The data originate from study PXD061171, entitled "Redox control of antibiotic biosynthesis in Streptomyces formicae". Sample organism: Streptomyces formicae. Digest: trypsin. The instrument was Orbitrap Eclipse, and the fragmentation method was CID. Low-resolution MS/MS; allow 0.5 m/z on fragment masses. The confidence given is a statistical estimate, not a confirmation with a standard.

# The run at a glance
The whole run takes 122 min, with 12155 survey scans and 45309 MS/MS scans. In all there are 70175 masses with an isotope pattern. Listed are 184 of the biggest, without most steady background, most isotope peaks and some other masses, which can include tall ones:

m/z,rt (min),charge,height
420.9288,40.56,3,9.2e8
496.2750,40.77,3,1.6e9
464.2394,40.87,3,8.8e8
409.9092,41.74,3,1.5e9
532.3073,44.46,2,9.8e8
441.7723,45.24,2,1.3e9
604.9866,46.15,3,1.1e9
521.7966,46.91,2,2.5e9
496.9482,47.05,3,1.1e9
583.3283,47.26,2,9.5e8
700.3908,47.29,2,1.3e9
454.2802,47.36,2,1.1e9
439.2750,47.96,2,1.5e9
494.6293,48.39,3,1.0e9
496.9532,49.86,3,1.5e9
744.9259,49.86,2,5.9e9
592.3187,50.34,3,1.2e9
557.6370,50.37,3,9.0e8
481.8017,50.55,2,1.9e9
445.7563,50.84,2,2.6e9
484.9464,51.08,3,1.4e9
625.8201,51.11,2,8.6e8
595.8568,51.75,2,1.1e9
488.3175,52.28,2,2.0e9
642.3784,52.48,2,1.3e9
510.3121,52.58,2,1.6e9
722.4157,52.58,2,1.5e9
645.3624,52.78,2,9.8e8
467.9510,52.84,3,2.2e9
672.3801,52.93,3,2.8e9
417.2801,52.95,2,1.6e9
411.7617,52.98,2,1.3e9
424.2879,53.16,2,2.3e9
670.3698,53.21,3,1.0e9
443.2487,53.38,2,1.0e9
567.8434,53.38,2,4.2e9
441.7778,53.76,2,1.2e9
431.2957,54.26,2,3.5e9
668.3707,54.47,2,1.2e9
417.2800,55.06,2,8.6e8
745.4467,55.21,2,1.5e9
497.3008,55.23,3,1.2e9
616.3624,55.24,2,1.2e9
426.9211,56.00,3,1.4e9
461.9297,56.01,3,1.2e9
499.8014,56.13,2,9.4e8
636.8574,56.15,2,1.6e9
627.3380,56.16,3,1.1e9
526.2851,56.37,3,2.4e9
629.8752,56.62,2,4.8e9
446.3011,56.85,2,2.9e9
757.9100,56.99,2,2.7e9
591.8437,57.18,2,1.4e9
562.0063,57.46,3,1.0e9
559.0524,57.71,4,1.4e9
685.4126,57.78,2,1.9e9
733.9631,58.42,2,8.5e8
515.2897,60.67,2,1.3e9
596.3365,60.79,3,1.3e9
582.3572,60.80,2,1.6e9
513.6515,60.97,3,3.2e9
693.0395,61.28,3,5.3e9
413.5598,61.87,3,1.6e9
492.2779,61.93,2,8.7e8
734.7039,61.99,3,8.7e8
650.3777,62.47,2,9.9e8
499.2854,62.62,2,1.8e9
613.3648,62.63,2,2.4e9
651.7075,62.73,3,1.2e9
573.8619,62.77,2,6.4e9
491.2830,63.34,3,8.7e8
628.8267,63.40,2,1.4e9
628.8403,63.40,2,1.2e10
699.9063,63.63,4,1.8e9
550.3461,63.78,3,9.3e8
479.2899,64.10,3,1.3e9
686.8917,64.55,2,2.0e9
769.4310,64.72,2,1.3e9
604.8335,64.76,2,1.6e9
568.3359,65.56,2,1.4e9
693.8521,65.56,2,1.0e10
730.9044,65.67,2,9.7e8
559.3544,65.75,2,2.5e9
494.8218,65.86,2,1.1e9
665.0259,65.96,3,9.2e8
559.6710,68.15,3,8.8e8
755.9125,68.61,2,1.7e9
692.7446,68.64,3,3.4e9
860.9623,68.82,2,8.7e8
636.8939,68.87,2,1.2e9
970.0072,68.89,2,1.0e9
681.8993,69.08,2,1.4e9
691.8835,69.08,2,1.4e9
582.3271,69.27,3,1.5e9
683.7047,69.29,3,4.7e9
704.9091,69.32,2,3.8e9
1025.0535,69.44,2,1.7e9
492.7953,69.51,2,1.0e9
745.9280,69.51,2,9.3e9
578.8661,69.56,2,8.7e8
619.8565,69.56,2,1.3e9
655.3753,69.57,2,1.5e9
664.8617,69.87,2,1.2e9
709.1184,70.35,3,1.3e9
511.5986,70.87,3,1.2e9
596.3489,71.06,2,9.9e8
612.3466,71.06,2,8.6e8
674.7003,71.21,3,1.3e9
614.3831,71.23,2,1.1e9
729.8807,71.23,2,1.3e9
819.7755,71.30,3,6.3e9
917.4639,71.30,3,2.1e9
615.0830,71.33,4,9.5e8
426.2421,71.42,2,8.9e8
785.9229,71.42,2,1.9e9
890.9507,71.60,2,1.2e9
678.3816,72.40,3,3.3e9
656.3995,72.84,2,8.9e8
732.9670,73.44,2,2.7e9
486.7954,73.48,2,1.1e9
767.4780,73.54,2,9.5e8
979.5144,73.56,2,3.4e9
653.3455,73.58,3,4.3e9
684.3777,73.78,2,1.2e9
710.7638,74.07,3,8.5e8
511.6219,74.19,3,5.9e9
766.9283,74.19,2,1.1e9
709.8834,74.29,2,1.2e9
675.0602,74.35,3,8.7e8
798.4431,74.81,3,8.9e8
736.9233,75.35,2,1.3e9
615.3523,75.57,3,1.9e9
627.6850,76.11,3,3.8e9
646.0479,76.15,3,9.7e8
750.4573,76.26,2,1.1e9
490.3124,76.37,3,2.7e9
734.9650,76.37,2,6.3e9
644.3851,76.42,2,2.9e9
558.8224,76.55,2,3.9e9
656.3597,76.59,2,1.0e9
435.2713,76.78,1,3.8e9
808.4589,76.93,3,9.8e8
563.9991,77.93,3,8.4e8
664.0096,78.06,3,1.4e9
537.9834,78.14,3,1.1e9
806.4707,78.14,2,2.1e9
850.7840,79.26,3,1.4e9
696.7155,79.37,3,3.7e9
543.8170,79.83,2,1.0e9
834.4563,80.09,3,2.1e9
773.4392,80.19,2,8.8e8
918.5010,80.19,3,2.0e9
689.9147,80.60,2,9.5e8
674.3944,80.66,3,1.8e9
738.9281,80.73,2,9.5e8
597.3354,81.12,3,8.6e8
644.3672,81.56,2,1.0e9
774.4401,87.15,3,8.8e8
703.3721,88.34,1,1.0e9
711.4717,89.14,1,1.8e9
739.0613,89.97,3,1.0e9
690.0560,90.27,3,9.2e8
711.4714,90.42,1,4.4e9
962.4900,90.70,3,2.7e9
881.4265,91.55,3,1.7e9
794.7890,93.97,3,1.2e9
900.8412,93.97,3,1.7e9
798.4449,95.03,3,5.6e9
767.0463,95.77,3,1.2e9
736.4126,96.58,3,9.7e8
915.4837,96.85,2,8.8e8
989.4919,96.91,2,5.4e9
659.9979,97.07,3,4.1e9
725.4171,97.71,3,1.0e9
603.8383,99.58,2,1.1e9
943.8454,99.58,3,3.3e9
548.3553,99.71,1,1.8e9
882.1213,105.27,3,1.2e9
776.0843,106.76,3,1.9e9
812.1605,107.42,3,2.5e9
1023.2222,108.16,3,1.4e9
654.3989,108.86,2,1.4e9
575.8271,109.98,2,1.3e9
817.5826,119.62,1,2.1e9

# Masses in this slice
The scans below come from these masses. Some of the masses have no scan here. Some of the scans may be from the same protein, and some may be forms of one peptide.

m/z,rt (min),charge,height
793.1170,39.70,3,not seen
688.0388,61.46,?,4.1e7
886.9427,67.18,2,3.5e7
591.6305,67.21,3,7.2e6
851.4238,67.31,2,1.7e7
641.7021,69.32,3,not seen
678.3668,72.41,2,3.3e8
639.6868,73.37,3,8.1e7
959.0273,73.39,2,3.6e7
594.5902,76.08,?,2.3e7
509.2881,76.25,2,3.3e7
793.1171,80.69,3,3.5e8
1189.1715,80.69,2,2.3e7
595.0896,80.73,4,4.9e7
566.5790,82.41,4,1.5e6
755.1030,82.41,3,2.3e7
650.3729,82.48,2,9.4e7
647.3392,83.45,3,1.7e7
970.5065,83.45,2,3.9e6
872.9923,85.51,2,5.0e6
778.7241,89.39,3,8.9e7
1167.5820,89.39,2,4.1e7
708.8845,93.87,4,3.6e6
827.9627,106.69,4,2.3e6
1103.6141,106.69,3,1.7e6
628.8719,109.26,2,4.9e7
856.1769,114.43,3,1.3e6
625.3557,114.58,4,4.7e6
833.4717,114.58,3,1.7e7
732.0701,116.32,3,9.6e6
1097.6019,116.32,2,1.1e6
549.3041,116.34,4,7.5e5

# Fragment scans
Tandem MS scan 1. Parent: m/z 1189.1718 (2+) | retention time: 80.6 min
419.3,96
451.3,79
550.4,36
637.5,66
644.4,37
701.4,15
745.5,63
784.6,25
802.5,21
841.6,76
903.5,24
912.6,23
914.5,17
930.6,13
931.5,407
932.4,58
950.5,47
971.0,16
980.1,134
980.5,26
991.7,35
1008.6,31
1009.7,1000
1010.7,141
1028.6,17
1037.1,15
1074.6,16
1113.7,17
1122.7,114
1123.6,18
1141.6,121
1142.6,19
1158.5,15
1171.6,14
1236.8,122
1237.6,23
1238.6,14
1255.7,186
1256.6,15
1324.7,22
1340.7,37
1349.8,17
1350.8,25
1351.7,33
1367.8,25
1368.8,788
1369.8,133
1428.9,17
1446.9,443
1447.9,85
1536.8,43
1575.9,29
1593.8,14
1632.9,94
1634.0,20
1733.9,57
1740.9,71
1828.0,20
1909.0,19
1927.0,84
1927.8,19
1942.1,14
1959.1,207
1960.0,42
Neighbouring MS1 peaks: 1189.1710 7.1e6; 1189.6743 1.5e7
Annotation: 1009.7 [y_7] | 1368.8 [b_10] | 1446.9 [y_11] | 931.5 [b_6] | 1959.1 [y_16] | 1255.7 [b_9] | 1010.7 [y_7+i] | 980.1 [y_16²⁺] | 1369.8 [b_10+i] | 1236.8 [y_9] | 1141.6 [b_8] | 1122.7 [y_8] | 419.3 [b_1] | 1632.9 [y_13] | 1447.9 [y_11+i] | 1927.0 [b_16] | 451.3 [y_1] | 841.6 [y_5] | 1740.9 [b_14] | 637.5 [y_3] | 745.5 [b_4] | 932.4 [b_6+i] | 1733.9 [y_14] | 1536.8 [b_12] | 1960.0 [y_16+i] | 1340.7 [a_10] | 644.4 [b_3] | 550.4 [y_2] | 991.7 [y_7-H2O] | 1351.7 [b_10-NH3] | 1350.8 [b_10-H2O] | 903.5 [a_6] | 912.6 [y_6] | 802.5 [b_5] | 1634.0 [y_13+i] | 1828.0 [b_15] | 1927.8 [b_16+i] | 1142.6 [b_8+i] | 1028.6 [b_7] | 914.5 [b_6-NH3] | 1428.9 [y_11-H2O] | 1256.6 [b_9+i] | 1593.8 [b_13]
Call: (tmtpro)-NPQTGEPINIPAGFSVK(tmtpro)
Confidence: 99%
Lower-ranked matches: none
From: DNA-binding protein HU 1 (KY5_3107c, A0A291Q9G9)

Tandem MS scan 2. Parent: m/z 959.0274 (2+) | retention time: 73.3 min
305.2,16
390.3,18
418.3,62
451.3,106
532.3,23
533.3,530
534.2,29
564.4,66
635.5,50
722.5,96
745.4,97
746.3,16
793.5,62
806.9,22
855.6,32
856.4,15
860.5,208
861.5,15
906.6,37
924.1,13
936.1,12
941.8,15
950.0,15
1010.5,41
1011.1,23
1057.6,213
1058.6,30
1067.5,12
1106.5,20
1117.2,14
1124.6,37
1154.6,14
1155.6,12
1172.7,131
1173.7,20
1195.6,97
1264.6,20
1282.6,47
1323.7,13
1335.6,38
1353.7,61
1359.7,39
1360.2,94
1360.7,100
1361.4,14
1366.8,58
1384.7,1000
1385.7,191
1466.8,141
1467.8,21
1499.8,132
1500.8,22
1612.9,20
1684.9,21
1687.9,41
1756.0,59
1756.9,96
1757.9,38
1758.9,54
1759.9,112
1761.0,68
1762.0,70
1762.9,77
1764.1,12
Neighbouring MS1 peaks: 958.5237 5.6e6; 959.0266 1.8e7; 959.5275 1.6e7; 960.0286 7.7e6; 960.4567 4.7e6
Annotation: 1384.7 [y_10] | 533.3 [b_2] | 1057.6 [y_7] | 860.5 [b_5] | 1385.7 [y_10+i] | 1466.8 [b_11] | 1499.8 [y_11] | 1172.7 [y_8] | 451.3 [y_1] | 1195.6 [b_8] | 745.4 [b_4] | 722.5 [y_4] | 564.4 [y_2] | 793.5 [y_5] | 418.3 [b_1] | 1353.7 [b_10] | 1366.8 [y_10-H2O] | 635.5 [y_3] | 1282.6 [b_9] | 1335.6 [b_10-H2O] | 1124.6 [b_7] | 1058.6 [y_7+i] | 534.2 [b_2+i] | 1500.8 [y_11+i] | 1467.8 [b_11+i] | 1264.6 [b_9-H2O] | 1173.7 [y_8+i] | 1106.5 [b_7-H2O] | 390.3 [a_1] | 746.3 [b_4+i] | 861.5 [b_5+i]
Call: (tmtpro)-LDPDDTYASALK(tmtpro)
Confidence: 99%
Lower-ranked matches: none
From: OpcA, an allosteric effector of glucose-6-phosphate dehydrogenase, actinobacterial (KY5_1862, A0A291Q515)

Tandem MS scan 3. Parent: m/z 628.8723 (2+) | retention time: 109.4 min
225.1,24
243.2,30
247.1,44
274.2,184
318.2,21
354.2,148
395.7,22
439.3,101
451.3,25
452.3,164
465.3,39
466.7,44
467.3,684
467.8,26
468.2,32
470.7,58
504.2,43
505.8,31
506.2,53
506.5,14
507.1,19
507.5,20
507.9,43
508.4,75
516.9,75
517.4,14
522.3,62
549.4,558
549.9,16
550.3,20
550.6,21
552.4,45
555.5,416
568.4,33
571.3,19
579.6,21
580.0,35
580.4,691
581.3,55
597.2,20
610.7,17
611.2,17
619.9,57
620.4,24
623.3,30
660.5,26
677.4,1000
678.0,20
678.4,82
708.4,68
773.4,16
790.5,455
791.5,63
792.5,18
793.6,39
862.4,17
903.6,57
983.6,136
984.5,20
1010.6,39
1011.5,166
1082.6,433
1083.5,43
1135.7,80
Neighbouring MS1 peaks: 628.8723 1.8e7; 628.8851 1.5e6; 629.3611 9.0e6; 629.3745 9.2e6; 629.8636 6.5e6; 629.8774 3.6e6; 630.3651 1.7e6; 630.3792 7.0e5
Annotation: no ion series assigned
Call: no peptide assigned

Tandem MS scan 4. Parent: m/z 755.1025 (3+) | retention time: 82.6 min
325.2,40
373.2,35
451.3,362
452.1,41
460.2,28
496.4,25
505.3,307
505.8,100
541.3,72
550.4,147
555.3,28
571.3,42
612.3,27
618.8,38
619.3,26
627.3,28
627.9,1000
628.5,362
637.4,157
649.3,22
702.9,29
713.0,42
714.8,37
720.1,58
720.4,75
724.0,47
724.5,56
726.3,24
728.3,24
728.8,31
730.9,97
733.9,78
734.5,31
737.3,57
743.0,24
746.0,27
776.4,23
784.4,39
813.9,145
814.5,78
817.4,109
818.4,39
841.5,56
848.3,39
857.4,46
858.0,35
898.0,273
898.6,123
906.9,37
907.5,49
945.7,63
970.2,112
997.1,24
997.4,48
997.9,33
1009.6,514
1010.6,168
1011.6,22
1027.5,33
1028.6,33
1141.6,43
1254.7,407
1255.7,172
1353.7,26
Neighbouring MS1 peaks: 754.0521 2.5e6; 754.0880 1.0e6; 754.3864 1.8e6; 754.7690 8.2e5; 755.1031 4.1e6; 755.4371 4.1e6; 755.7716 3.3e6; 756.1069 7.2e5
Relative to scan 1, this peptide measures about 114.04 Da lighter. The peaks in common include scan 1's y_1, y_2, y_3, y_5 and y_7. Shifted by that mass: scan 1's b_6 to 817.4 (b_5 here), b_8 to 1027.5 (b_7 here), b_9 to 1141.6 (b_8 here), b_10 to 1254.7 (b_9 here).
Annotation: 627.9 [b_9²⁺] | 1009.6 [y_7] | 1254.7 [b_9] | 451.3 [y_1] | 505.3 [y_7²⁺] | 898.0 [b_15-H2O²⁺] | 1255.7 [b_9+i] | 1010.6 [y_7+i] | 637.4 [y_3] | 550.4 [y_2] | 813.9 [b_13²⁺] | 817.4 [b_5] | 841.5 [y_5] | 724.0 [y_11²⁺] | 857.4 [b_14²⁺] | 1141.6 [b_8] | 571.3 [b_8²⁺] | 452.1 [y_1+i] | 784.4 [y_4] | 818.4 [b_5+i] | 1027.5 [b_7] | 702.9 [b_11-H2O²⁺]
Call: (tmtpro)-PQTGEPINIPAGFSVK(tmtpro)
Confidence: 99%
Lower-ranked matches: none
From: DNA-binding protein HU 1 (KY5_3107c, A0A291Q9G9)

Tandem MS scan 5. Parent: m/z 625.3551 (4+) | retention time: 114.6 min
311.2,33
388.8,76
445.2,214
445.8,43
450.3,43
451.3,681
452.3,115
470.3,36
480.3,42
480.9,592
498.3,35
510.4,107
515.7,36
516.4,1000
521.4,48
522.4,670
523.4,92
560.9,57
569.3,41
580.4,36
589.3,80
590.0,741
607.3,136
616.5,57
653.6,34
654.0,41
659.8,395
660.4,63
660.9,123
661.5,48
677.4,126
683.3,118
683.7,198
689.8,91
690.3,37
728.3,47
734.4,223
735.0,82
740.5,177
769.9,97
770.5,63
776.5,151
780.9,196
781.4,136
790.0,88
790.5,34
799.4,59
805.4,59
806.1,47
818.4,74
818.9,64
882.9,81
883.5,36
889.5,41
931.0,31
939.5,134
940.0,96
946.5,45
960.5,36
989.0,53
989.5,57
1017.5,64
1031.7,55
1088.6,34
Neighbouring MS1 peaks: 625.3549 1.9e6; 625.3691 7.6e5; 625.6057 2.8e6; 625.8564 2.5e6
Annotation: 516.4 [b_8²⁺] | 590.0 [b_9²⁺] | 451.3 [y_1] | 522.4 [y_2] | 480.9 [b_7²⁺] | 734.4 [y_11²⁺ or y_4] | 445.2 [b_6²⁺] | 780.9 [b_13-H2O²⁺] | 740.5 [b_12²⁺] | 776.5 [b_5] | 939.5 [b_16²⁺] | 677.4 [b_4] | 452.3 [y_1+i] | 510.4 [y_7²⁺] | 769.9 [y_12²⁺] | 523.4 [y_2+i] | 689.8 [b_11²⁺] | 790.0 [b_13²⁺] | 882.9 [b_15²⁺] | 560.9 [y_8²⁺] | 1031.7 [b_8] | 889.5 [b_6] | 960.5 [b_7] | 311.2 [y_3²⁺]
Call: (tmtpro)-DADAVLAAFAETVGEIVAK(tmtpro)
Confidence: 99%
Lower-ranked matches: none
From: DNA-binding protein HU 1 (KY5_3107c, A0A291Q9G9)

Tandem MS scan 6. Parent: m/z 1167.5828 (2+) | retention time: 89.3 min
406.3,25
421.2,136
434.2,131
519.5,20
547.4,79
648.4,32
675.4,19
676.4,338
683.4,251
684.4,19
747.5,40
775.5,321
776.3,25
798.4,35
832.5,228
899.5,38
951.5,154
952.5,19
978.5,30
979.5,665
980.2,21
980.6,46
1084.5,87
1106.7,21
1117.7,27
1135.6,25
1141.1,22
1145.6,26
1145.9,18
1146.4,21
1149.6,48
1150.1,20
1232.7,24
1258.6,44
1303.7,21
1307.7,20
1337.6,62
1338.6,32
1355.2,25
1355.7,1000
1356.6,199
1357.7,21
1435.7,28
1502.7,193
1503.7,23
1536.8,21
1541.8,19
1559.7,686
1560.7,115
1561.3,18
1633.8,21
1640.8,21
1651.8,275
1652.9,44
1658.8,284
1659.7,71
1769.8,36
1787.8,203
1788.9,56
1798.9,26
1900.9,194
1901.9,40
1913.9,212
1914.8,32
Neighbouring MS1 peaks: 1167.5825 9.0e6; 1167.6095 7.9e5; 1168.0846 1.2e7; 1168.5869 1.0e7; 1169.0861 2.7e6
Annotation: 1355.7 [y_12] | 1559.7 [y_14] | 979.5 [b_6] | 676.4 [b_3] | 775.5 [b_4] | 1658.8 [y_15] | 1651.8 [b_13] | 683.4 [y_5] | 832.5 [b_5] | 1913.9 [b_15] | 1787.8 [y_16] | 1356.6 [y_12+i] | 1900.9 [y_17] | 1502.7 [y_13] | 421.2 [y_3] | 434.2 [b_1] | 1560.7 [y_14+i] | 1084.5 [y_9] | 547.4 [b_2] | 1659.7 [y_15+i] | 1337.6 [y_12-H2O] | 1788.9 [y_16+i] | 1652.9 [b_13+i] | 1258.6 [y_11] | 1901.9 [y_17+i] | 747.5 [a_4] | 899.5 [y_7] | 1769.8 [y_16-H2O] | 798.4 [y_6] | 1914.8 [b_15+i] | 648.4 [a_3] | 1435.7 [b_11] | 1798.9 [b_14] | 1145.6 [b_8-H2O] | 406.3 [a_1] | 1135.6 [a_8] | 1232.7 [b_9-H2O] | 1503.7 [y_13+i] | 1640.8 [y_15-H2O] | 1633.8 [b_13-H2O] | 1536.8 [b_12] | 1307.7 [b_10] | 1541.8 [y_14-H2O] | 684.4 [y_5+i]
Call: (tmtpro)-EIEVGFPSSGQTDFDFVR
Confidence: 99%
Lower-ranked matches: none
From: 2-isopropylmalate synthase (leuA, A0A291Q7F8)

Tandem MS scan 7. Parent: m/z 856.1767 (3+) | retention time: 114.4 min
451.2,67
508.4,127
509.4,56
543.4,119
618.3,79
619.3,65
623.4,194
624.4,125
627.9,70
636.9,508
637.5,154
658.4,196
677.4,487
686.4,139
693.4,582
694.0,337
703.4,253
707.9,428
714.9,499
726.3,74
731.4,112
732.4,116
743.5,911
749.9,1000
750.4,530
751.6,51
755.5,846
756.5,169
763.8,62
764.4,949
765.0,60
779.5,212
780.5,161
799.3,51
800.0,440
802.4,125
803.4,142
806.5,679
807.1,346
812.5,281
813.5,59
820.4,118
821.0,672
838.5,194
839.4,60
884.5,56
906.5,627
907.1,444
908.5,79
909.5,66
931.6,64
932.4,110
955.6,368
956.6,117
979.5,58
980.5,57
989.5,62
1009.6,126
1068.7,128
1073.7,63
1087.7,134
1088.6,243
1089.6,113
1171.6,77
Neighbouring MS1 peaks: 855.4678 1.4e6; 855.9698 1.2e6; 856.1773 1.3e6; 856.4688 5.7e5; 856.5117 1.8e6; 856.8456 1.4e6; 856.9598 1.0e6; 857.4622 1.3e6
Annotation: 749.9 [b_12²⁺] | 755.5 [y_7] | 806.5 [b_13²⁺] | 906.5 [b_15²⁺] | 693.4 [b_11²⁺] | 955.6 [y_9] | 658.4 [y_6] | 838.5 [y_8-H2O] | 1068.7 [y_10] | 543.4 [y_5] | 956.6 [y_9+i] | 1073.7 [b_8]
Call: (tmtpro)-AVAVELADQALLLVTPDVVAVR
Confidence: 90%
Lower-ranked matches: none
From: Putative septum site-determining protein (KY5_5138, A0A291QF65)

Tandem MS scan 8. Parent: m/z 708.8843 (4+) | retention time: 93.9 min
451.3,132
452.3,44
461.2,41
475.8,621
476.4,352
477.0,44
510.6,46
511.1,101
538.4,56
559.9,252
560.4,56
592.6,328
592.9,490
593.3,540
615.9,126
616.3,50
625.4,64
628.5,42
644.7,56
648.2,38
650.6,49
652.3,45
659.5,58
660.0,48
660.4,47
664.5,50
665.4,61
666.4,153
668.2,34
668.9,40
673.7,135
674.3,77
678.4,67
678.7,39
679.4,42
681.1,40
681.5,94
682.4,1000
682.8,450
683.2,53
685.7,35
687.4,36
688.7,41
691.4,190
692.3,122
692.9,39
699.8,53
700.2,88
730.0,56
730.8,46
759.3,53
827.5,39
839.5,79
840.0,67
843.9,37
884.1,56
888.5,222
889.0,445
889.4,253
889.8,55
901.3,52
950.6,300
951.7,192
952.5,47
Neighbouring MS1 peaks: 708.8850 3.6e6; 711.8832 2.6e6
Annotation: no ion series assigned
Call: no reliable match

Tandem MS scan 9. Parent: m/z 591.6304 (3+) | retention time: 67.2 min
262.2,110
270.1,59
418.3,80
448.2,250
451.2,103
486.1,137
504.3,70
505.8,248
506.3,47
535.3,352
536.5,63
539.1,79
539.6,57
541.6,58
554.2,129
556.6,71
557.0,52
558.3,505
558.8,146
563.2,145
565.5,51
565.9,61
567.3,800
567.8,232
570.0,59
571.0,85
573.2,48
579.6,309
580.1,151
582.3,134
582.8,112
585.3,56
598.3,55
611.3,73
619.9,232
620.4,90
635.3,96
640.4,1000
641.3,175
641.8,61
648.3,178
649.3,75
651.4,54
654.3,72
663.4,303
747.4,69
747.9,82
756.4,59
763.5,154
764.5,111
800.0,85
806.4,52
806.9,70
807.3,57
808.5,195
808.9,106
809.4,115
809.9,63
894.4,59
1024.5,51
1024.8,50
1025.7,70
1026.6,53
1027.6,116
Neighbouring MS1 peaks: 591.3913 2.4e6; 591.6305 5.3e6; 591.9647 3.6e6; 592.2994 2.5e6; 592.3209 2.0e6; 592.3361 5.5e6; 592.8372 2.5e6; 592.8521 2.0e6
Annotation: 640.4 [b_3] | 567.3 [y_10²⁺] | 558.3 [y_10-H2O²⁺] | 535.3 [y_4] | 663.4 [b_10²⁺] | 448.2 [y_3] | 505.8 [b_7²⁺] | 619.9 [b_9²⁺] | 648.3 [y_5] | 641.3 [b_3+i] | 763.5 [y_6] | 563.2 [b_8²⁺] | 262.2 [y_2] | 800.0 [b_12²⁺] | 649.3 [y_5+i] | 654.3 [b_10-H2O²⁺] | 747.4 [b_11-H2O²⁺] | 536.5 [y_4+i] | 756.4 [b_11²⁺]
Call: (tmtpro)-AYTPGDTDLSWSR
Confidence: 99%
Lower-ranked matches: none
From: OpcA, an allosteric effector of glucose-6-phosphate dehydrogenase, actinobacterial (KY5_1862, A0A291Q515)

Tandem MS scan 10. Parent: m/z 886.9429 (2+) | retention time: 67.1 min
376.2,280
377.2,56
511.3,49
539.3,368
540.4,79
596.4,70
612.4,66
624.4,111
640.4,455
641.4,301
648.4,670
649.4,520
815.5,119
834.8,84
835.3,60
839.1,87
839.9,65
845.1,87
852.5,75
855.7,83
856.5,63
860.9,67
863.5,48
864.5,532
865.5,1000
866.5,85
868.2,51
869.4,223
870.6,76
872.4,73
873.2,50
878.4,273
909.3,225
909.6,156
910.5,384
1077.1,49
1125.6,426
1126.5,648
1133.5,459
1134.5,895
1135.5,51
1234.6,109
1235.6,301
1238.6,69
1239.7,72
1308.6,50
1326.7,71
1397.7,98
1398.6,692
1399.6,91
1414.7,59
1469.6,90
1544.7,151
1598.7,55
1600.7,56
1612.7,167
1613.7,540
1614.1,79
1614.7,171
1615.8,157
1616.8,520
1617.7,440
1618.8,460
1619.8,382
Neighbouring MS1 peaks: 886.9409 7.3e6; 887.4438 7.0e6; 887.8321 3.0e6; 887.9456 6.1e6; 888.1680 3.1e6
Annotation: 648.4 [y_5] | 864.5 [y_7] | 1133.5 [y_10] | 640.4 [b_3] | 1125.6 [b_8] | 539.3 [b_2] | 376.2 [b_1] | 909.6 [b_6] | 1234.6 [y_11] | 1397.7 [y_12] | 540.4 [b_2+i] | 1238.6 [b_9] | 612.4 [a_3] | 377.2 [b_1+i] | 1598.7 [b_12] | 1308.6 [b_10-NH3] | 511.3 [a_2]
Call: (tmtpro)-AYTPGDTDLSWSR
Confidence: 99%
Lower-ranked matches: none
From: OpcA, an allosteric effector of glucose-6-phosphate dehydrogenase, actinobacterial (KY5_1862, A0A291Q515)

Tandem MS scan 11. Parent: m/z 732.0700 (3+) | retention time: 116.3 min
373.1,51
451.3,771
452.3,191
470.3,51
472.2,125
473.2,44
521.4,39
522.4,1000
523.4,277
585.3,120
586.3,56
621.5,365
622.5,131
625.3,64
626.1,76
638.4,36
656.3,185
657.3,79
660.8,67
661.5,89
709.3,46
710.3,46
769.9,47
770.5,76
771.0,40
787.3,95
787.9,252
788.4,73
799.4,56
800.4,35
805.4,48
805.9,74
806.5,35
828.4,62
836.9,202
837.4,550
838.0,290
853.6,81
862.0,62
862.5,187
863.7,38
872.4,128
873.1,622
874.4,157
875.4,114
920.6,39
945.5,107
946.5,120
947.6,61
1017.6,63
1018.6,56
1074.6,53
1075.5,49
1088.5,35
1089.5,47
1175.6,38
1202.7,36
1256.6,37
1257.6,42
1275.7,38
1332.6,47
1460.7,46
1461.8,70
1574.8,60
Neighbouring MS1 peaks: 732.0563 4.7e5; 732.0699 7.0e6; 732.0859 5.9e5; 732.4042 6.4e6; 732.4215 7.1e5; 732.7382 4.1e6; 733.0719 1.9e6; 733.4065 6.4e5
Relative to scan 5, this peptide measures about 304.20 Da lighter. The peaks in common include that scan's y_1, y_2 and y_12²⁺. Moved by the same mass, divided by the ion's charge: scan 5's b_4 to 373.1, b_5 to 472.2, b_6 to 585.3, b_7 to 656.3, b_16²⁺ to 787.9.
Annotation: 522.4 [y_2] | 451.3 [y_1] | 837.4 [b_17²⁺] | 621.5 [y_3] | 523.4 [y_2+i] | 787.9 [b_16²⁺] | 452.3 [y_1+i] | 656.3 [b_7] | 874.4 [b_9] | 622.5 [y_3+i] | 872.4 [b_18²⁺] | 472.2 [b_5] | 585.3 [b_6] | 875.4 [b_9+i] | 945.5 [b_10] | 625.3 [y_9²⁺] | 862.0 [y_14²⁺] | 586.3 [b_6+i] | 1074.6 [b_11] | 373.1 [b_4] | 805.4 [y_13²⁺] | 769.9 [y_12²⁺] | 1460.7 [b_15] | 709.3 [b_8-H2O] | 920.6 [y_6] | 1175.6 [b_12]
Call: DADAVLAAFAETVGEIVAK(tmtpro)
Confidence: 99%
Lower-ranked matches: none
From: DNA-binding protein HU 1 (KY5_3107c, A0A291Q9G9)

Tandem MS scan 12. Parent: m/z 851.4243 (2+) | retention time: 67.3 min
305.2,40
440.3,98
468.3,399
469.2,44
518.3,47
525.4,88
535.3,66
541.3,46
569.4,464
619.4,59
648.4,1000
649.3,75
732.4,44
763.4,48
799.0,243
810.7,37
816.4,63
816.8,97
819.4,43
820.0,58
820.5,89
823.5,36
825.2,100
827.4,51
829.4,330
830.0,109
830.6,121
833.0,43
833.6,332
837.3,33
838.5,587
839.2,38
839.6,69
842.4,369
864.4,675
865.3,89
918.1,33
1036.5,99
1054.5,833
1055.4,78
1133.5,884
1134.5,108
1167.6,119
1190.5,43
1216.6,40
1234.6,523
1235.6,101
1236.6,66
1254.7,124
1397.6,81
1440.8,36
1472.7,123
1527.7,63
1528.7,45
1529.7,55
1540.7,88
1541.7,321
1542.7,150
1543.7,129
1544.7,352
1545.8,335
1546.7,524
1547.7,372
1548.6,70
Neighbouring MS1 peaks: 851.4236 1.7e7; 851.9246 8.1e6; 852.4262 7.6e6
Relative to scan 9, the neutral mass is about 71.04 Da lighter. Recurring here: that scan's y_4, y_5 and y_6. Moved by the same mass: that scan's b_3 to 569.4 (b_2 here).
Annotation: 648.4 [y_5] | 1133.5 [y_10] | 1054.5 [b_7] | 864.4 [y_7] | 838.5 [b_5] | 1234.6 [y_11] | 569.4 [b_2] | 468.3 [b_1] | 842.4 [prec-H2O²⁺] | 1254.7 [b_9] | 1167.6 [b_8] | 1134.5 [y_10+i] | 1235.6 [y_11+i] | 1036.5 [y_9] | 440.3 [a_1] | 820.5 [b_5-H2O] | 865.3 [y_7+i] | 1055.4 [b_7+i] | 649.3 [y_5+i] | 535.3 [y_4] | 1527.7 [b_11] | 763.4 [y_6] | 518.3 [y_4-NH3] | 541.3 [a_2] | 1528.7 [b_11+i] | 469.2 [b_1+i] | 1216.6 [y_11-H2O] | 1440.8 [b_10]
Call: (tmtpro)-YTPGDTDLSWSR
Confidence: 99%
Lower-ranked matches: none
From: OpcA, an allosteric effector of glucose-6-phosphate dehydrogenase, actinobacterial (KY5_1862, A0A291Q515)

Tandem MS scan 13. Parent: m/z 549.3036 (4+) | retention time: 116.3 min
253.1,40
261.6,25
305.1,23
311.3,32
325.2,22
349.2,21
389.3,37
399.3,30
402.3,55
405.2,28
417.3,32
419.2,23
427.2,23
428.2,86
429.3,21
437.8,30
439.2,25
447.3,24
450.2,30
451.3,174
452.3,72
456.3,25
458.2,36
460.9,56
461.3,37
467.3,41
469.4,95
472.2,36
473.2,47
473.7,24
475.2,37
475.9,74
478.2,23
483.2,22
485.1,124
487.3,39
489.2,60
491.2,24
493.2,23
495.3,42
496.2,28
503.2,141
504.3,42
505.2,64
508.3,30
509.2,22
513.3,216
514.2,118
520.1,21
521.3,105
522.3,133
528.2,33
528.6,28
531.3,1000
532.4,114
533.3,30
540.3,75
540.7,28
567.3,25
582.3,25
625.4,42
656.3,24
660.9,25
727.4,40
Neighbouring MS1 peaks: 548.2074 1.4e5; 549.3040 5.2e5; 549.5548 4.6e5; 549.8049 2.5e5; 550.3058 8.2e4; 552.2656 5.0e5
Same neutral mass as scan 11, at another charge and at about the same time. The peaks in common include scan 11's b_5, b_7, y_1 and y_2.
Annotation: 451.3 [y_1] | 522.3 [y_2] | 452.3 [y_1+i] | 727.4 [b_8] | 472.2 [b_5] | 656.3 [b_7]
Call: DADAVLAAFAETVGEIVAK(tmtpro)
Confidence: 90%
Lower-ranked matches: none
From: DNA-binding protein HU 1 (KY5_3107c, A0A291Q9G9)

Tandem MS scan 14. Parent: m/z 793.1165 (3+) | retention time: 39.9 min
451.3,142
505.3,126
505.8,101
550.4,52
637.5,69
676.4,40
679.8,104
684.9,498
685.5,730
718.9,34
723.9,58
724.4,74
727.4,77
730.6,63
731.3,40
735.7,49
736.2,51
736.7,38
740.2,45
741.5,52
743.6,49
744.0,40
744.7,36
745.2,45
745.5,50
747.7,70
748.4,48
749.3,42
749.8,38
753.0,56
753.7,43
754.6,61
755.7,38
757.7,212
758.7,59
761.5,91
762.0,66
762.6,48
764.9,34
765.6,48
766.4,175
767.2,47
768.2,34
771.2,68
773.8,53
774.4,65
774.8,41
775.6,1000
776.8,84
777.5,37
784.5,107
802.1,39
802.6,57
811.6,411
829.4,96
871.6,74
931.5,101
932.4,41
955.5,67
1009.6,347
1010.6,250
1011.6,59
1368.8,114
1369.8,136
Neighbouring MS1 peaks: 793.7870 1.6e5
The same neutral mass as scan 1, at another charge, but 41 min earlier. Recurring here: that scan's b_4, b_10, y_1, y_2, y_3 and y_7.
Annotation: 684.9 [b_10²⁺] | 1009.6 [y_7] | 1010.6 [y_7+i] | 766.4 [y_4-H2O] | 451.3 [y_1] | 505.3 [y_7²⁺] | 1368.8 [b_10] | 784.5 [y_4] | 931.5 [b_6 or y_15²⁺] | 727.4 [b_4-H2O] | 637.5 [y_3] | 723.9 [y_11²⁺] | 550.4 [y_2] | 745.5 [b_4]
Call: (tmtpro)-NPQTGEPINIPAGFSVK(tmtpro)
Confidence: 99%
Lower-ranked matches: none
From: DNA-binding protein HU 1 (KY5_3107c, A0A291Q9G9)

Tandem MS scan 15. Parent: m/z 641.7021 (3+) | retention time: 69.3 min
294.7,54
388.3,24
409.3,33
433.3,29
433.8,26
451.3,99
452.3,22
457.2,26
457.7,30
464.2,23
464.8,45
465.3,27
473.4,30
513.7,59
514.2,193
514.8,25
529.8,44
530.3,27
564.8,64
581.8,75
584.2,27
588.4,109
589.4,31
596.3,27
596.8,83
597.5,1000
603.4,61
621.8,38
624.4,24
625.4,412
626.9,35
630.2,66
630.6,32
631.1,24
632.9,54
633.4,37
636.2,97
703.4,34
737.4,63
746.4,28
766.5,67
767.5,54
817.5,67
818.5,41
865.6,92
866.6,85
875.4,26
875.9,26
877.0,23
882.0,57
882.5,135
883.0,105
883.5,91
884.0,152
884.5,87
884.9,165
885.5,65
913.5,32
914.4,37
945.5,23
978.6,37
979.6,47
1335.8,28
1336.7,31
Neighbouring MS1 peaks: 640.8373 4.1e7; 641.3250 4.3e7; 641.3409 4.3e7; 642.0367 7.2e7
Annotation: 514.2 [b_3-H2O] | 588.4 [y_2] | 451.3 [y_1] | 865.6 [b_6] | 817.5 [y_4] | 766.5 [b_5] | 603.4 [b_4] | 294.7 [y_2²⁺] | 529.8 [y_6²⁺] | 818.5 [y_4+i] | 978.6 [b_7] | 703.4 [y_3] | 409.3 [y_4²⁺] | 589.4 [y_2+i] | 1335.8 [b_10] | 945.5 [y_5] | 452.3 [y_1+i]
Call: (tmtpro)-GGIAYVLQNDHK(tmtpro)
Confidence: 99%
Lower-ranked matches: none
From: 2-isopropylmalate synthase (leuA, A0A291Q7F8)

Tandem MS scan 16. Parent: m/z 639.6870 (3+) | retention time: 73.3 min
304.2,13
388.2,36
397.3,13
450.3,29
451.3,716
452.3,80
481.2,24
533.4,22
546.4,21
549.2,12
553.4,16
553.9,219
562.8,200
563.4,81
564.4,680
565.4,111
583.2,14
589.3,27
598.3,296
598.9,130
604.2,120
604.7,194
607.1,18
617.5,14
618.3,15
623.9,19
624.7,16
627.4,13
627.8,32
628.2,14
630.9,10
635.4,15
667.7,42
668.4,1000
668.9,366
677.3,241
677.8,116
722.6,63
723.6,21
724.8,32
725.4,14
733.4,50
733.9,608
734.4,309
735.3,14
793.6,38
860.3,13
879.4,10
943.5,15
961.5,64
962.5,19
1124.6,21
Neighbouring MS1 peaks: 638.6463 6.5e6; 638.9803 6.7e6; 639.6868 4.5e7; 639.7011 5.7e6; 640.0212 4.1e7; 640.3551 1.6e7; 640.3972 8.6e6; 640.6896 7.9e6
The same neutral mass as scan 2, at another charge and at about the same time. The peaks in common include that scan's b_2, b_7, y_1, y_2, y_4 and y_5.
Annotation: 668.4 [b_10-H2O²⁺] | 451.3 [y_1] | 564.4 [y_2] | 733.9 [b_11²⁺] | 598.3 [b_8²⁺] | 677.3 [b_10²⁺] | 553.9 [b_7-H2O²⁺] | 562.8 [b_7²⁺] | 565.4 [y_2+i] | 452.3 [y_1+i] | 961.5 [b_6] | 722.6 [y_4] | 793.6 [y_5] | 724.8 [b_11-H2O²⁺] | 589.3 [b_8-H2O²⁺] | 481.2 [b_6²⁺] | 533.4 [b_2] | 723.6 [y_4+i] | 546.4 [y_2-H2O] | 1124.6 [b_7] | 962.5 [b_6+i]
Call: (tmtpro)-LDPDDTYASALK(tmtpro)
Confidence: 99%
Lower-ranked matches: none
From: OpcA, an allosteric effector of glucose-6-phosphate dehydrogenase, actinobacterial (KY5_1862, A0A291Q515)

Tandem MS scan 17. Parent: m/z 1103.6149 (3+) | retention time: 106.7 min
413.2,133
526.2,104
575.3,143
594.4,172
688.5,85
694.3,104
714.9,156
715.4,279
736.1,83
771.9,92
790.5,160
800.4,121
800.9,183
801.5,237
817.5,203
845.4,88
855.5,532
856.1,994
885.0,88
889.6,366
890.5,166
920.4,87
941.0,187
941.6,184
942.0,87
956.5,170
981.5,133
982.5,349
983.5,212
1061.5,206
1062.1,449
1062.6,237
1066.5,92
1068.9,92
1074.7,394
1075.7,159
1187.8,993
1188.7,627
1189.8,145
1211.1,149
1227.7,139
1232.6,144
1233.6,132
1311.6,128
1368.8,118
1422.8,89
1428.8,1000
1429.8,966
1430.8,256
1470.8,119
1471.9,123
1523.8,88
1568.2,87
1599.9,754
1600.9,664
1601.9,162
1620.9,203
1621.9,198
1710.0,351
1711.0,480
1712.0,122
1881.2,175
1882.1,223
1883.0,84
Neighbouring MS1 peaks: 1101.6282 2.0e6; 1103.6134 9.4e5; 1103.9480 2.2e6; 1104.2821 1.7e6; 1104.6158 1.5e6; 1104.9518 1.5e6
Annotation: 1428.8 [y_14] | 1187.8 [b_9] | 1429.8 [y_14+i] | 1599.9 [b_13] | 1600.9 [b_13+i] | 1188.7 [b_9+i] | 855.5 [y_17²⁺] | 1074.7 [b_8] | 889.6 [b_6] | 1710.0 [y_17] | 801.5 [y_7] | 1882.1 [b_16+i] | 1061.5 [y_21²⁺] | 941.0 [b_16²⁺] | 1881.2 [b_16] | 594.4 [b_9²⁺] | 956.5 [y_9-NH3] | 890.5 [b_6+i] | 790.5 [b_5] | 1075.7 [b_8+i] | 714.9 [y_14²⁺] | 1232.6 [y_12] | 575.3 [y_5] | 1233.6 [y_12+i] | 1311.6 [b_24²⁺] | 1471.9 [b_12+i] | 800.4 [b_13²⁺] | 1470.8 [b_12] | 1568.2 [b_29²⁺] | 920.4 [y_18²⁺] | 688.5 [y_6] | 736.1 [b_12²⁺]
Call: (tmtpro)-ALSTLVGQLPDAEPALPVGDSTALLDTLAR
Confidence: 90%
Lower-ranked matches: none
From: Putative septum site-determining protein (KY5_5138, A0A291QF65)

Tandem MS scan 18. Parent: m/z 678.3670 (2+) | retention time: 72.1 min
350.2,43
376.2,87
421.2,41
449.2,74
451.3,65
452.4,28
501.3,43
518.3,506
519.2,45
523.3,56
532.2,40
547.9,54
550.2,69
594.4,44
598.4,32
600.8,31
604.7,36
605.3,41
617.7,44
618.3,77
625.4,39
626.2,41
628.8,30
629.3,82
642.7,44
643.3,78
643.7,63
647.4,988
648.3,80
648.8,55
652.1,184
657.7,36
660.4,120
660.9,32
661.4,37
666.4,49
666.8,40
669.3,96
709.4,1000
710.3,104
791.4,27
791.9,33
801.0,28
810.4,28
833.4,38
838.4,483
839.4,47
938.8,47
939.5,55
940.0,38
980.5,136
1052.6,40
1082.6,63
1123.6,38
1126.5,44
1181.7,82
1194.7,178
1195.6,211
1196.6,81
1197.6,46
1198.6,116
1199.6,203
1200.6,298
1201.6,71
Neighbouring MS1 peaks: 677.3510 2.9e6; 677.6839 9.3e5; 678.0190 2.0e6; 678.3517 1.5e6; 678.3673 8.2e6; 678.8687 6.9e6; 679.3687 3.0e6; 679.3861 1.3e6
Annotation: 709.4 [b_4] | 647.4 [y_5] | 518.3 [y_4] | 838.4 [b_5] | 980.5 [y_8] | 710.3 [b_4+i] | 669.3 [prec-H2O²⁺] | 376.2 [b_1] | 629.3 [y_5-H2O] | 1181.7 [b_8] | 648.3 [y_5+i] | 1082.6 [b_7] | 523.3 [b_2] | 839.4 [b_5+i] | 519.2 [y_4+i] | 594.4 [b_3] | 501.3 [y_4-NH3] | 421.2 [y_3] | 833.4 [y_7]
Call: (tmtpro)-AFADEPFVR
Confidence: 99%
Lower-ranked matches: none
From: N-acetyl-gamma-glutamyl-phosphate reductase (argC, A0A291Q4J2)

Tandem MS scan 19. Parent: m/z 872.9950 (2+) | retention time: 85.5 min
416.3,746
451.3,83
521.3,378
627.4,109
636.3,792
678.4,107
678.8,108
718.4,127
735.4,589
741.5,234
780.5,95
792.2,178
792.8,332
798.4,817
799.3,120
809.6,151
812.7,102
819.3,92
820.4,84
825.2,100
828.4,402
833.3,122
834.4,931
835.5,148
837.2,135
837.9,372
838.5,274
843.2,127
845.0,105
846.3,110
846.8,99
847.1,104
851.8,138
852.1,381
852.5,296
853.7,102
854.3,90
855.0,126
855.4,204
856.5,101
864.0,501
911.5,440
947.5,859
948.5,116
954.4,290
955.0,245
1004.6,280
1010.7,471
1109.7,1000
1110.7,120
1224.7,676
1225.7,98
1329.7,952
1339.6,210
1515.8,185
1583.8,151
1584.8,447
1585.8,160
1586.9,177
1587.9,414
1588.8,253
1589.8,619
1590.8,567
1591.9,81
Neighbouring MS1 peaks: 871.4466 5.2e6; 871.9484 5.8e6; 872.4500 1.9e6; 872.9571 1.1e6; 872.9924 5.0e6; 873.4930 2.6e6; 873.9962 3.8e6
Annotation: 1109.7 [y_11] | 1329.7 [b_10] | 834.4 [b_5] | 947.5 [b_6] | 798.4 [y_8] | 636.3 [b_3] | 416.3 [y_4] | 1224.7 [y_12] | 735.4 [b_4] | 864.0 [prec-H2O²⁺] | 1010.7 [y_10] | 911.5 [y_9] | 521.3 [b_2] | 1004.6 [b_7] | 741.5 [y_7] | 1339.6 [y_13] | 835.5 [b_5+i] | 799.3 [y_8+i] | 1110.7 [y_11+i] | 948.5 [b_6+i] | 627.4 [y_6-NH3] | 1225.7 [y_12+i]
Call: (tmtpro)-TDDVVIGPLDLGAR
Confidence: 99%
Lower-ranked matches: none
From: Acetyltransferase (KY5_5843, A0A291QGN0)

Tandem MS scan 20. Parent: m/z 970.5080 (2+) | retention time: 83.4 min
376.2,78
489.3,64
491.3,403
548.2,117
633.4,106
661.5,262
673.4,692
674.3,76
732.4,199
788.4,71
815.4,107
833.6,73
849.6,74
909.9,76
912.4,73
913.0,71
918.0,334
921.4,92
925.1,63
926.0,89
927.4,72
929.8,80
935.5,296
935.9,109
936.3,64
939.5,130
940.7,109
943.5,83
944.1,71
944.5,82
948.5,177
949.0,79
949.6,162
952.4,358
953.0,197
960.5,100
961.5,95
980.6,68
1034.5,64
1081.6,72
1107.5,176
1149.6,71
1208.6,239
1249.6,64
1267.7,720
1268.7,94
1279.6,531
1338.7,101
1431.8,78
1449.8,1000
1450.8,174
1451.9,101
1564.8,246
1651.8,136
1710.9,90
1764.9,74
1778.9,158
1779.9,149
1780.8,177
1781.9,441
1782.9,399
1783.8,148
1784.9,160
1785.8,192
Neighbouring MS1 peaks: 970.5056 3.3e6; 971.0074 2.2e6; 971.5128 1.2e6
Annotation: 1449.8 [y_14] | 1267.7 [b_10] | 673.4 [y_6] | 1279.6 [y_12] | 491.3 [b_2] | 661.5 [b_4] | 1564.8 [y_15] | 1208.6 [y_11] | 732.4 [b_5] | 1107.5 [y_10] | 1450.8 [y_14+i] | 1651.8 [b_14] | 548.2 [b_3] | 815.4 [b_6-H2O] | 633.4 [a_4] | 1338.7 [b_11] | 960.5 [y_9] | 1268.7 [b_10+i] | 943.5 [y_9-NH3] | 1431.8 [y_14-H2O] | 376.2 [b_1] | 674.3 [y_6+i] | 833.6 [b_6] | 1081.6 [b_8] | 788.4 [y_7] | 980.6 [b_7] | 489.3 [y_4] | 1249.6 [b_10-H2O]
Call: (tmtpro)-ADGIATFTADALAENR
Confidence: 99%
Lower-ranked matches: none
From: Protein acetyltransferase (KY5_7217, A0A291QLA6)

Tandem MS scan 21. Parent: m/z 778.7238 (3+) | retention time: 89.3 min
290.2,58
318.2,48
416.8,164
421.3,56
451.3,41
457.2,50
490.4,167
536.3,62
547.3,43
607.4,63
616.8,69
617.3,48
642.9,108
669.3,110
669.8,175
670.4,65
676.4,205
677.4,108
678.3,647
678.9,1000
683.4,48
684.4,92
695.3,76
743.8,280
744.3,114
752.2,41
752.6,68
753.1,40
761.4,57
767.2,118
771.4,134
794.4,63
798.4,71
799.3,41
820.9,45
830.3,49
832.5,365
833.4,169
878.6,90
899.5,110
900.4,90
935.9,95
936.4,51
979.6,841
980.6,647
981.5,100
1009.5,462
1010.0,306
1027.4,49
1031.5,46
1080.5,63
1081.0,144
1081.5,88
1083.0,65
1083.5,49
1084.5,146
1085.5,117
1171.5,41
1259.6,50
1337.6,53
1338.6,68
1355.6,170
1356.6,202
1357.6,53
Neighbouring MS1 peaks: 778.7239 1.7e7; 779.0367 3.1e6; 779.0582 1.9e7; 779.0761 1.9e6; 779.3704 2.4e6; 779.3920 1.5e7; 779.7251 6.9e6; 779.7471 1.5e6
The same neutral mass as scan 6, at another charge and at about the same time. Shared peaks include scan 6's b_5, b_6, y_3, y_5, y_6, y_7, y_9 and y_12.
Annotation: 979.6 [b_6] | 678.3 [y_12²⁺] | 980.6 [b_6+i] | 1009.5 [y_8-H2O] | 832.5 [b_5] | 676.4 [b_3] | 669.8 [y_12-NH3²⁺ or y_12-H2O²⁺] | 1355.6 [y_12] | 833.4 [b_5+i] | 490.4 [b_6²⁺] | 416.8 [b_5²⁺] | 1084.5 [y_9] | 1081.0 [b_17²⁺] | 771.4 [y_14-H2O²⁺] | 1085.5 [y_9+i] | 899.5 [y_7] | 677.4 [b_3+i] | 798.4 [y_6] | 1338.6 [y_12-NH3] | 536.3 [y_4] | 421.3 [y_3] | 1337.6 [y_12-H2O] | 1027.4 [y_8] | 683.4 [y_5] | 820.9 [y_15-H2O²⁺] | 547.3 [b_2] | 799.3 [y_6+i] | 1171.5 [y_10]
Call: (tmtpro)-EIEVGFPSSGQTDFDFVR
Confidence: 99%
Lower-ranked matches: none
From: 2-isopropylmalate synthase (leuA, A0A291Q7F8)

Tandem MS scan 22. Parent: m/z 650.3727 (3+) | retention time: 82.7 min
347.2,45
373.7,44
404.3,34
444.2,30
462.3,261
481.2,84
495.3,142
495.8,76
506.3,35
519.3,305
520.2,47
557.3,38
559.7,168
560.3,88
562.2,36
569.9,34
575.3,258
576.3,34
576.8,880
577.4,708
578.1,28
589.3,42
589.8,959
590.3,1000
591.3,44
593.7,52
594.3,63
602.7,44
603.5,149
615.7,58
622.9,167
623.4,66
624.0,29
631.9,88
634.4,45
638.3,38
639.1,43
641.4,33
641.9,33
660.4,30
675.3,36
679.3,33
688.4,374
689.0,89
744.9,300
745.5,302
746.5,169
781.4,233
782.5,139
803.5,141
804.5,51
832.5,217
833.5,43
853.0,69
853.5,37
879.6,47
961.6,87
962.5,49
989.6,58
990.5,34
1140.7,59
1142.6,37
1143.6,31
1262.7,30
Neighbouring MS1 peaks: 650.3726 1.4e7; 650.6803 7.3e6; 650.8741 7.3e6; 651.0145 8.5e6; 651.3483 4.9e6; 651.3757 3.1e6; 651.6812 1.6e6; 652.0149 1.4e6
Annotation: no ion series assigned
Call: unknown

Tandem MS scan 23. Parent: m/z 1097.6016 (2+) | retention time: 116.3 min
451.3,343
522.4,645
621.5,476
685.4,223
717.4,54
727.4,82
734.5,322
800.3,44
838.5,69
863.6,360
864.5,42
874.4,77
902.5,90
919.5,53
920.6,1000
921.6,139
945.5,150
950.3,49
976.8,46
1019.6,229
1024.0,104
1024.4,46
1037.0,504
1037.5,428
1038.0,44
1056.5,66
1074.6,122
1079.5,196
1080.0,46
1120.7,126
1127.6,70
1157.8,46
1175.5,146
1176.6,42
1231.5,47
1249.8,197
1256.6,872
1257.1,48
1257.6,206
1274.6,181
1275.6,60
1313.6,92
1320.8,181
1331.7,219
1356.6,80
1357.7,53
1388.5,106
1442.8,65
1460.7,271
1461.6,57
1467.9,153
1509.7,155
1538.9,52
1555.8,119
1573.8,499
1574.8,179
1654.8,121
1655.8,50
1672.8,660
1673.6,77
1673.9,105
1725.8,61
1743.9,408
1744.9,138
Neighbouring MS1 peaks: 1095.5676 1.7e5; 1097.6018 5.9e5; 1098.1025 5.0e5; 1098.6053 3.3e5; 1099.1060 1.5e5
The same neutral mass as scan 11, at another charge and at about the same time. The peaks in common include scan 11's b_10, b_11, b_12, b_15, y_1, y_2, y_3 and y_6.
Annotation: 920.6 [y_6] | 1256.6 [b_13-H2O] | 1672.8 [b_17] | 522.4 [y_2] | 1573.8 [b_16] | 621.5 [y_3] | 1743.9 [b_18] | 863.6 [y_5] | 451.3 [y_1] | 734.5 [y_4] | 1460.7 [b_15] | 1019.6 [y_7] | 1331.7 [b_14] | 1249.8 [y_9] | 1274.6 [b_13] | 1320.8 [y_10] | 1574.8 [b_16+i] | 1467.9 [y_11] | 945.5 [b_10] | 1175.5 [b_12] | 921.6 [y_6+i] | 1744.9 [b_18+i] | 1120.7 [y_8] | 1074.6 [b_11] | 1654.8 [b_17-H2O] | 1555.8 [b_16-H2O] | 1313.6 [b_14-H2O] | 902.5 [y_6-H2O or y_15-H2O²⁺] | 727.4 [b_8] | 874.4 [b_9] | 1056.5 [b_11-H2O] | 1442.8 [b_15-H2O] | 1725.8 [b_18-H2O] | 1275.6 [b_13+i] | 1461.6 [b_15+i] | 717.4 [y_4-NH3] | 1538.9 [y_12] | 1655.8 [b_17-H2O+i] | 864.5 [y_5+i] | 1176.6 [b_12+i]
Call: DADAVLAAFAETVGEIVAK(tmtpro)
Confidence: 99%
Lower-ranked matches: none
From: DNA-binding protein HU 1 (KY5_3107c, A0A291Q9G9)

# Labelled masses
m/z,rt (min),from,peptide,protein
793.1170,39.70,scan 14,(tmtpro)-NPQTGEPINIPAGFSVK(tmtpro),DNA-binding protein HU 1 (A0A291Q9G9)
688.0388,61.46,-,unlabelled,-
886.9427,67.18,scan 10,(tmtpro)-AYTPGDTDLSWSR,"OpcA, an allosteric effector of glucose-6-phosphate dehydrogenase, actinobacterial (A0A291Q515)"
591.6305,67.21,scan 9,(tmtpro)-AYTPGDTDLSWSR,"OpcA, an allosteric effector of glucose-6-phosphate dehydrogenase, actinobacterial (A0A291Q515)"
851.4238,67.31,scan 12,(tmtpro)-YTPGDTDLSWSR,"OpcA, an allosteric effector of glucose-6-phosphate dehydrogenase, actinobacterial (A0A291Q515)"
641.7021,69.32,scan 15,(tmtpro)-GGIAYVLQNDHK(tmtpro),leuA
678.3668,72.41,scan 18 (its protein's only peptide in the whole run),(tmtpro)-AFADEPFVR,argC (rests on one peptide)
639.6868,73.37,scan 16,(tmtpro)-LDPDDTYASALK(tmtpro),"OpcA, an allosteric effector of glucose-6-phosphate dehydrogenase, actinobacterial (A0A291Q515)"
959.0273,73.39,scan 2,(tmtpro)-LDPDDTYASALK(tmtpro),"OpcA, an allosteric effector of glucose-6-phosphate dehydrogenase, actinobacterial (A0A291Q515)"
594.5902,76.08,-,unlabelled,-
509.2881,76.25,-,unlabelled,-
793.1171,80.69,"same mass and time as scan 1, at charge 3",(tmtpro)-NPQTGEPINIPAGFSVK(tmtpro),DNA-binding protein HU 1 (A0A291Q9G9)
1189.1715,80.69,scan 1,(tmtpro)-NPQTGEPINIPAGFSVK(tmtpro),DNA-binding protein HU 1 (A0A291Q9G9)
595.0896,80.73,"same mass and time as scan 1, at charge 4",(tmtpro)-NPQTGEPINIPAGFSVK(tmtpro),DNA-binding protein HU 1 (A0A291Q9G9)
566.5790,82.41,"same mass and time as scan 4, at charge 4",(tmtpro)-PQTGEPINIPAGFSVK(tmtpro),DNA-binding protein HU 1 (A0A291Q9G9)
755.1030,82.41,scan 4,(tmtpro)-PQTGEPINIPAGFSVK(tmtpro),DNA-binding protein HU 1 (A0A291Q9G9)
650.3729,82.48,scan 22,unlabelled,-
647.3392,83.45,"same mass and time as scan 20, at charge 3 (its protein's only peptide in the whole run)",(tmtpro)-ADGIATFTADALAENR,Protein acetyltransferase (A0A291QLA6) (rests on one peptide)
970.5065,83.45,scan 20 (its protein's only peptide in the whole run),(tmtpro)-ADGIATFTADALAENR,Protein acetyltransferase (A0A291QLA6) (rests on one peptide)
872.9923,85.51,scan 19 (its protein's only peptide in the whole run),(tmtpro)-TDDVVIGPLDLGAR,Acetyltransferase (A0A291QGN0) (rests on one peptide)
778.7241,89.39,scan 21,(tmtpro)-EIEVGFPSSGQTDFDFVR,leuA
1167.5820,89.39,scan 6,(tmtpro)-EIEVGFPSSGQTDFDFVR,leuA
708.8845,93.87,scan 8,unlabelled,-
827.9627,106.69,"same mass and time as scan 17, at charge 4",(tmtpro)-ALSTLVGQLPDAEPALPVGDSTALLDTLAR,Putative septum site-determining protein (A0A291QF65)
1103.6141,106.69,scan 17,(tmtpro)-ALSTLVGQLPDAEPALPVGDSTALLDTLAR,Putative septum site-determining protein (A0A291QF65)
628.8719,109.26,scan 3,unlabelled,-
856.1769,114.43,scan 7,(tmtpro)-AVAVELADQALLLVTPDVVAVR,Putative septum site-determining protein (A0A291QF65)
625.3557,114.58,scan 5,(tmtpro)-DADAVLAAFAETVGEIVAK(tmtpro),DNA-binding protein HU 1 (A0A291Q9G9)
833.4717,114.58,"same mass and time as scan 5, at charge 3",(tmtpro)-DADAVLAAFAETVGEIVAK(tmtpro),DNA-binding protein HU 1 (A0A291Q9G9)
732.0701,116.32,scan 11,DADAVLAAFAETVGEIVAK(tmtpro),DNA-binding protein HU 1 (A0A291Q9G9)
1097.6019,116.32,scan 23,DADAVLAAFAETVGEIVAK(tmtpro),DNA-binding protein HU 1 (A0A291Q9G9)
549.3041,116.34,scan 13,DADAVLAAFAETVGEIVAK(tmtpro),DNA-binding protein HU 1 (A0A291Q9G9)

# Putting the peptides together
- Scans 1, 4, 5, 11, 13, 14 and 23: 3 peptides of DNA-binding protein HU 1 (KY5_3107c, A0A291Q9G9). These scans cover residues 20-38 and 63-79 of its 93 residues.
- Scans 2, 9, 10, 12 and 16: 3 peptides of OpcA, an allosteric effector of glucose-6-phosphate dehydrogenase, actinobacterial (KY5_1862, A0A291Q515). These scans cover residues 167-179 and 289-300 of its 344 residues.
- Scans 6, 15 and 21: 2 peptides of 2-isopropylmalate synthase (leuA, A0A291Q7F8). These scans cover residues 74-91 and 403-414 of its 573 residues.
- Scans 7 and 17: 2 peptides of Putative septum site-determining protein (KY5_5138, A0A291QF65). These scans cover residues 17-46 and 285-306 of its 541 residues.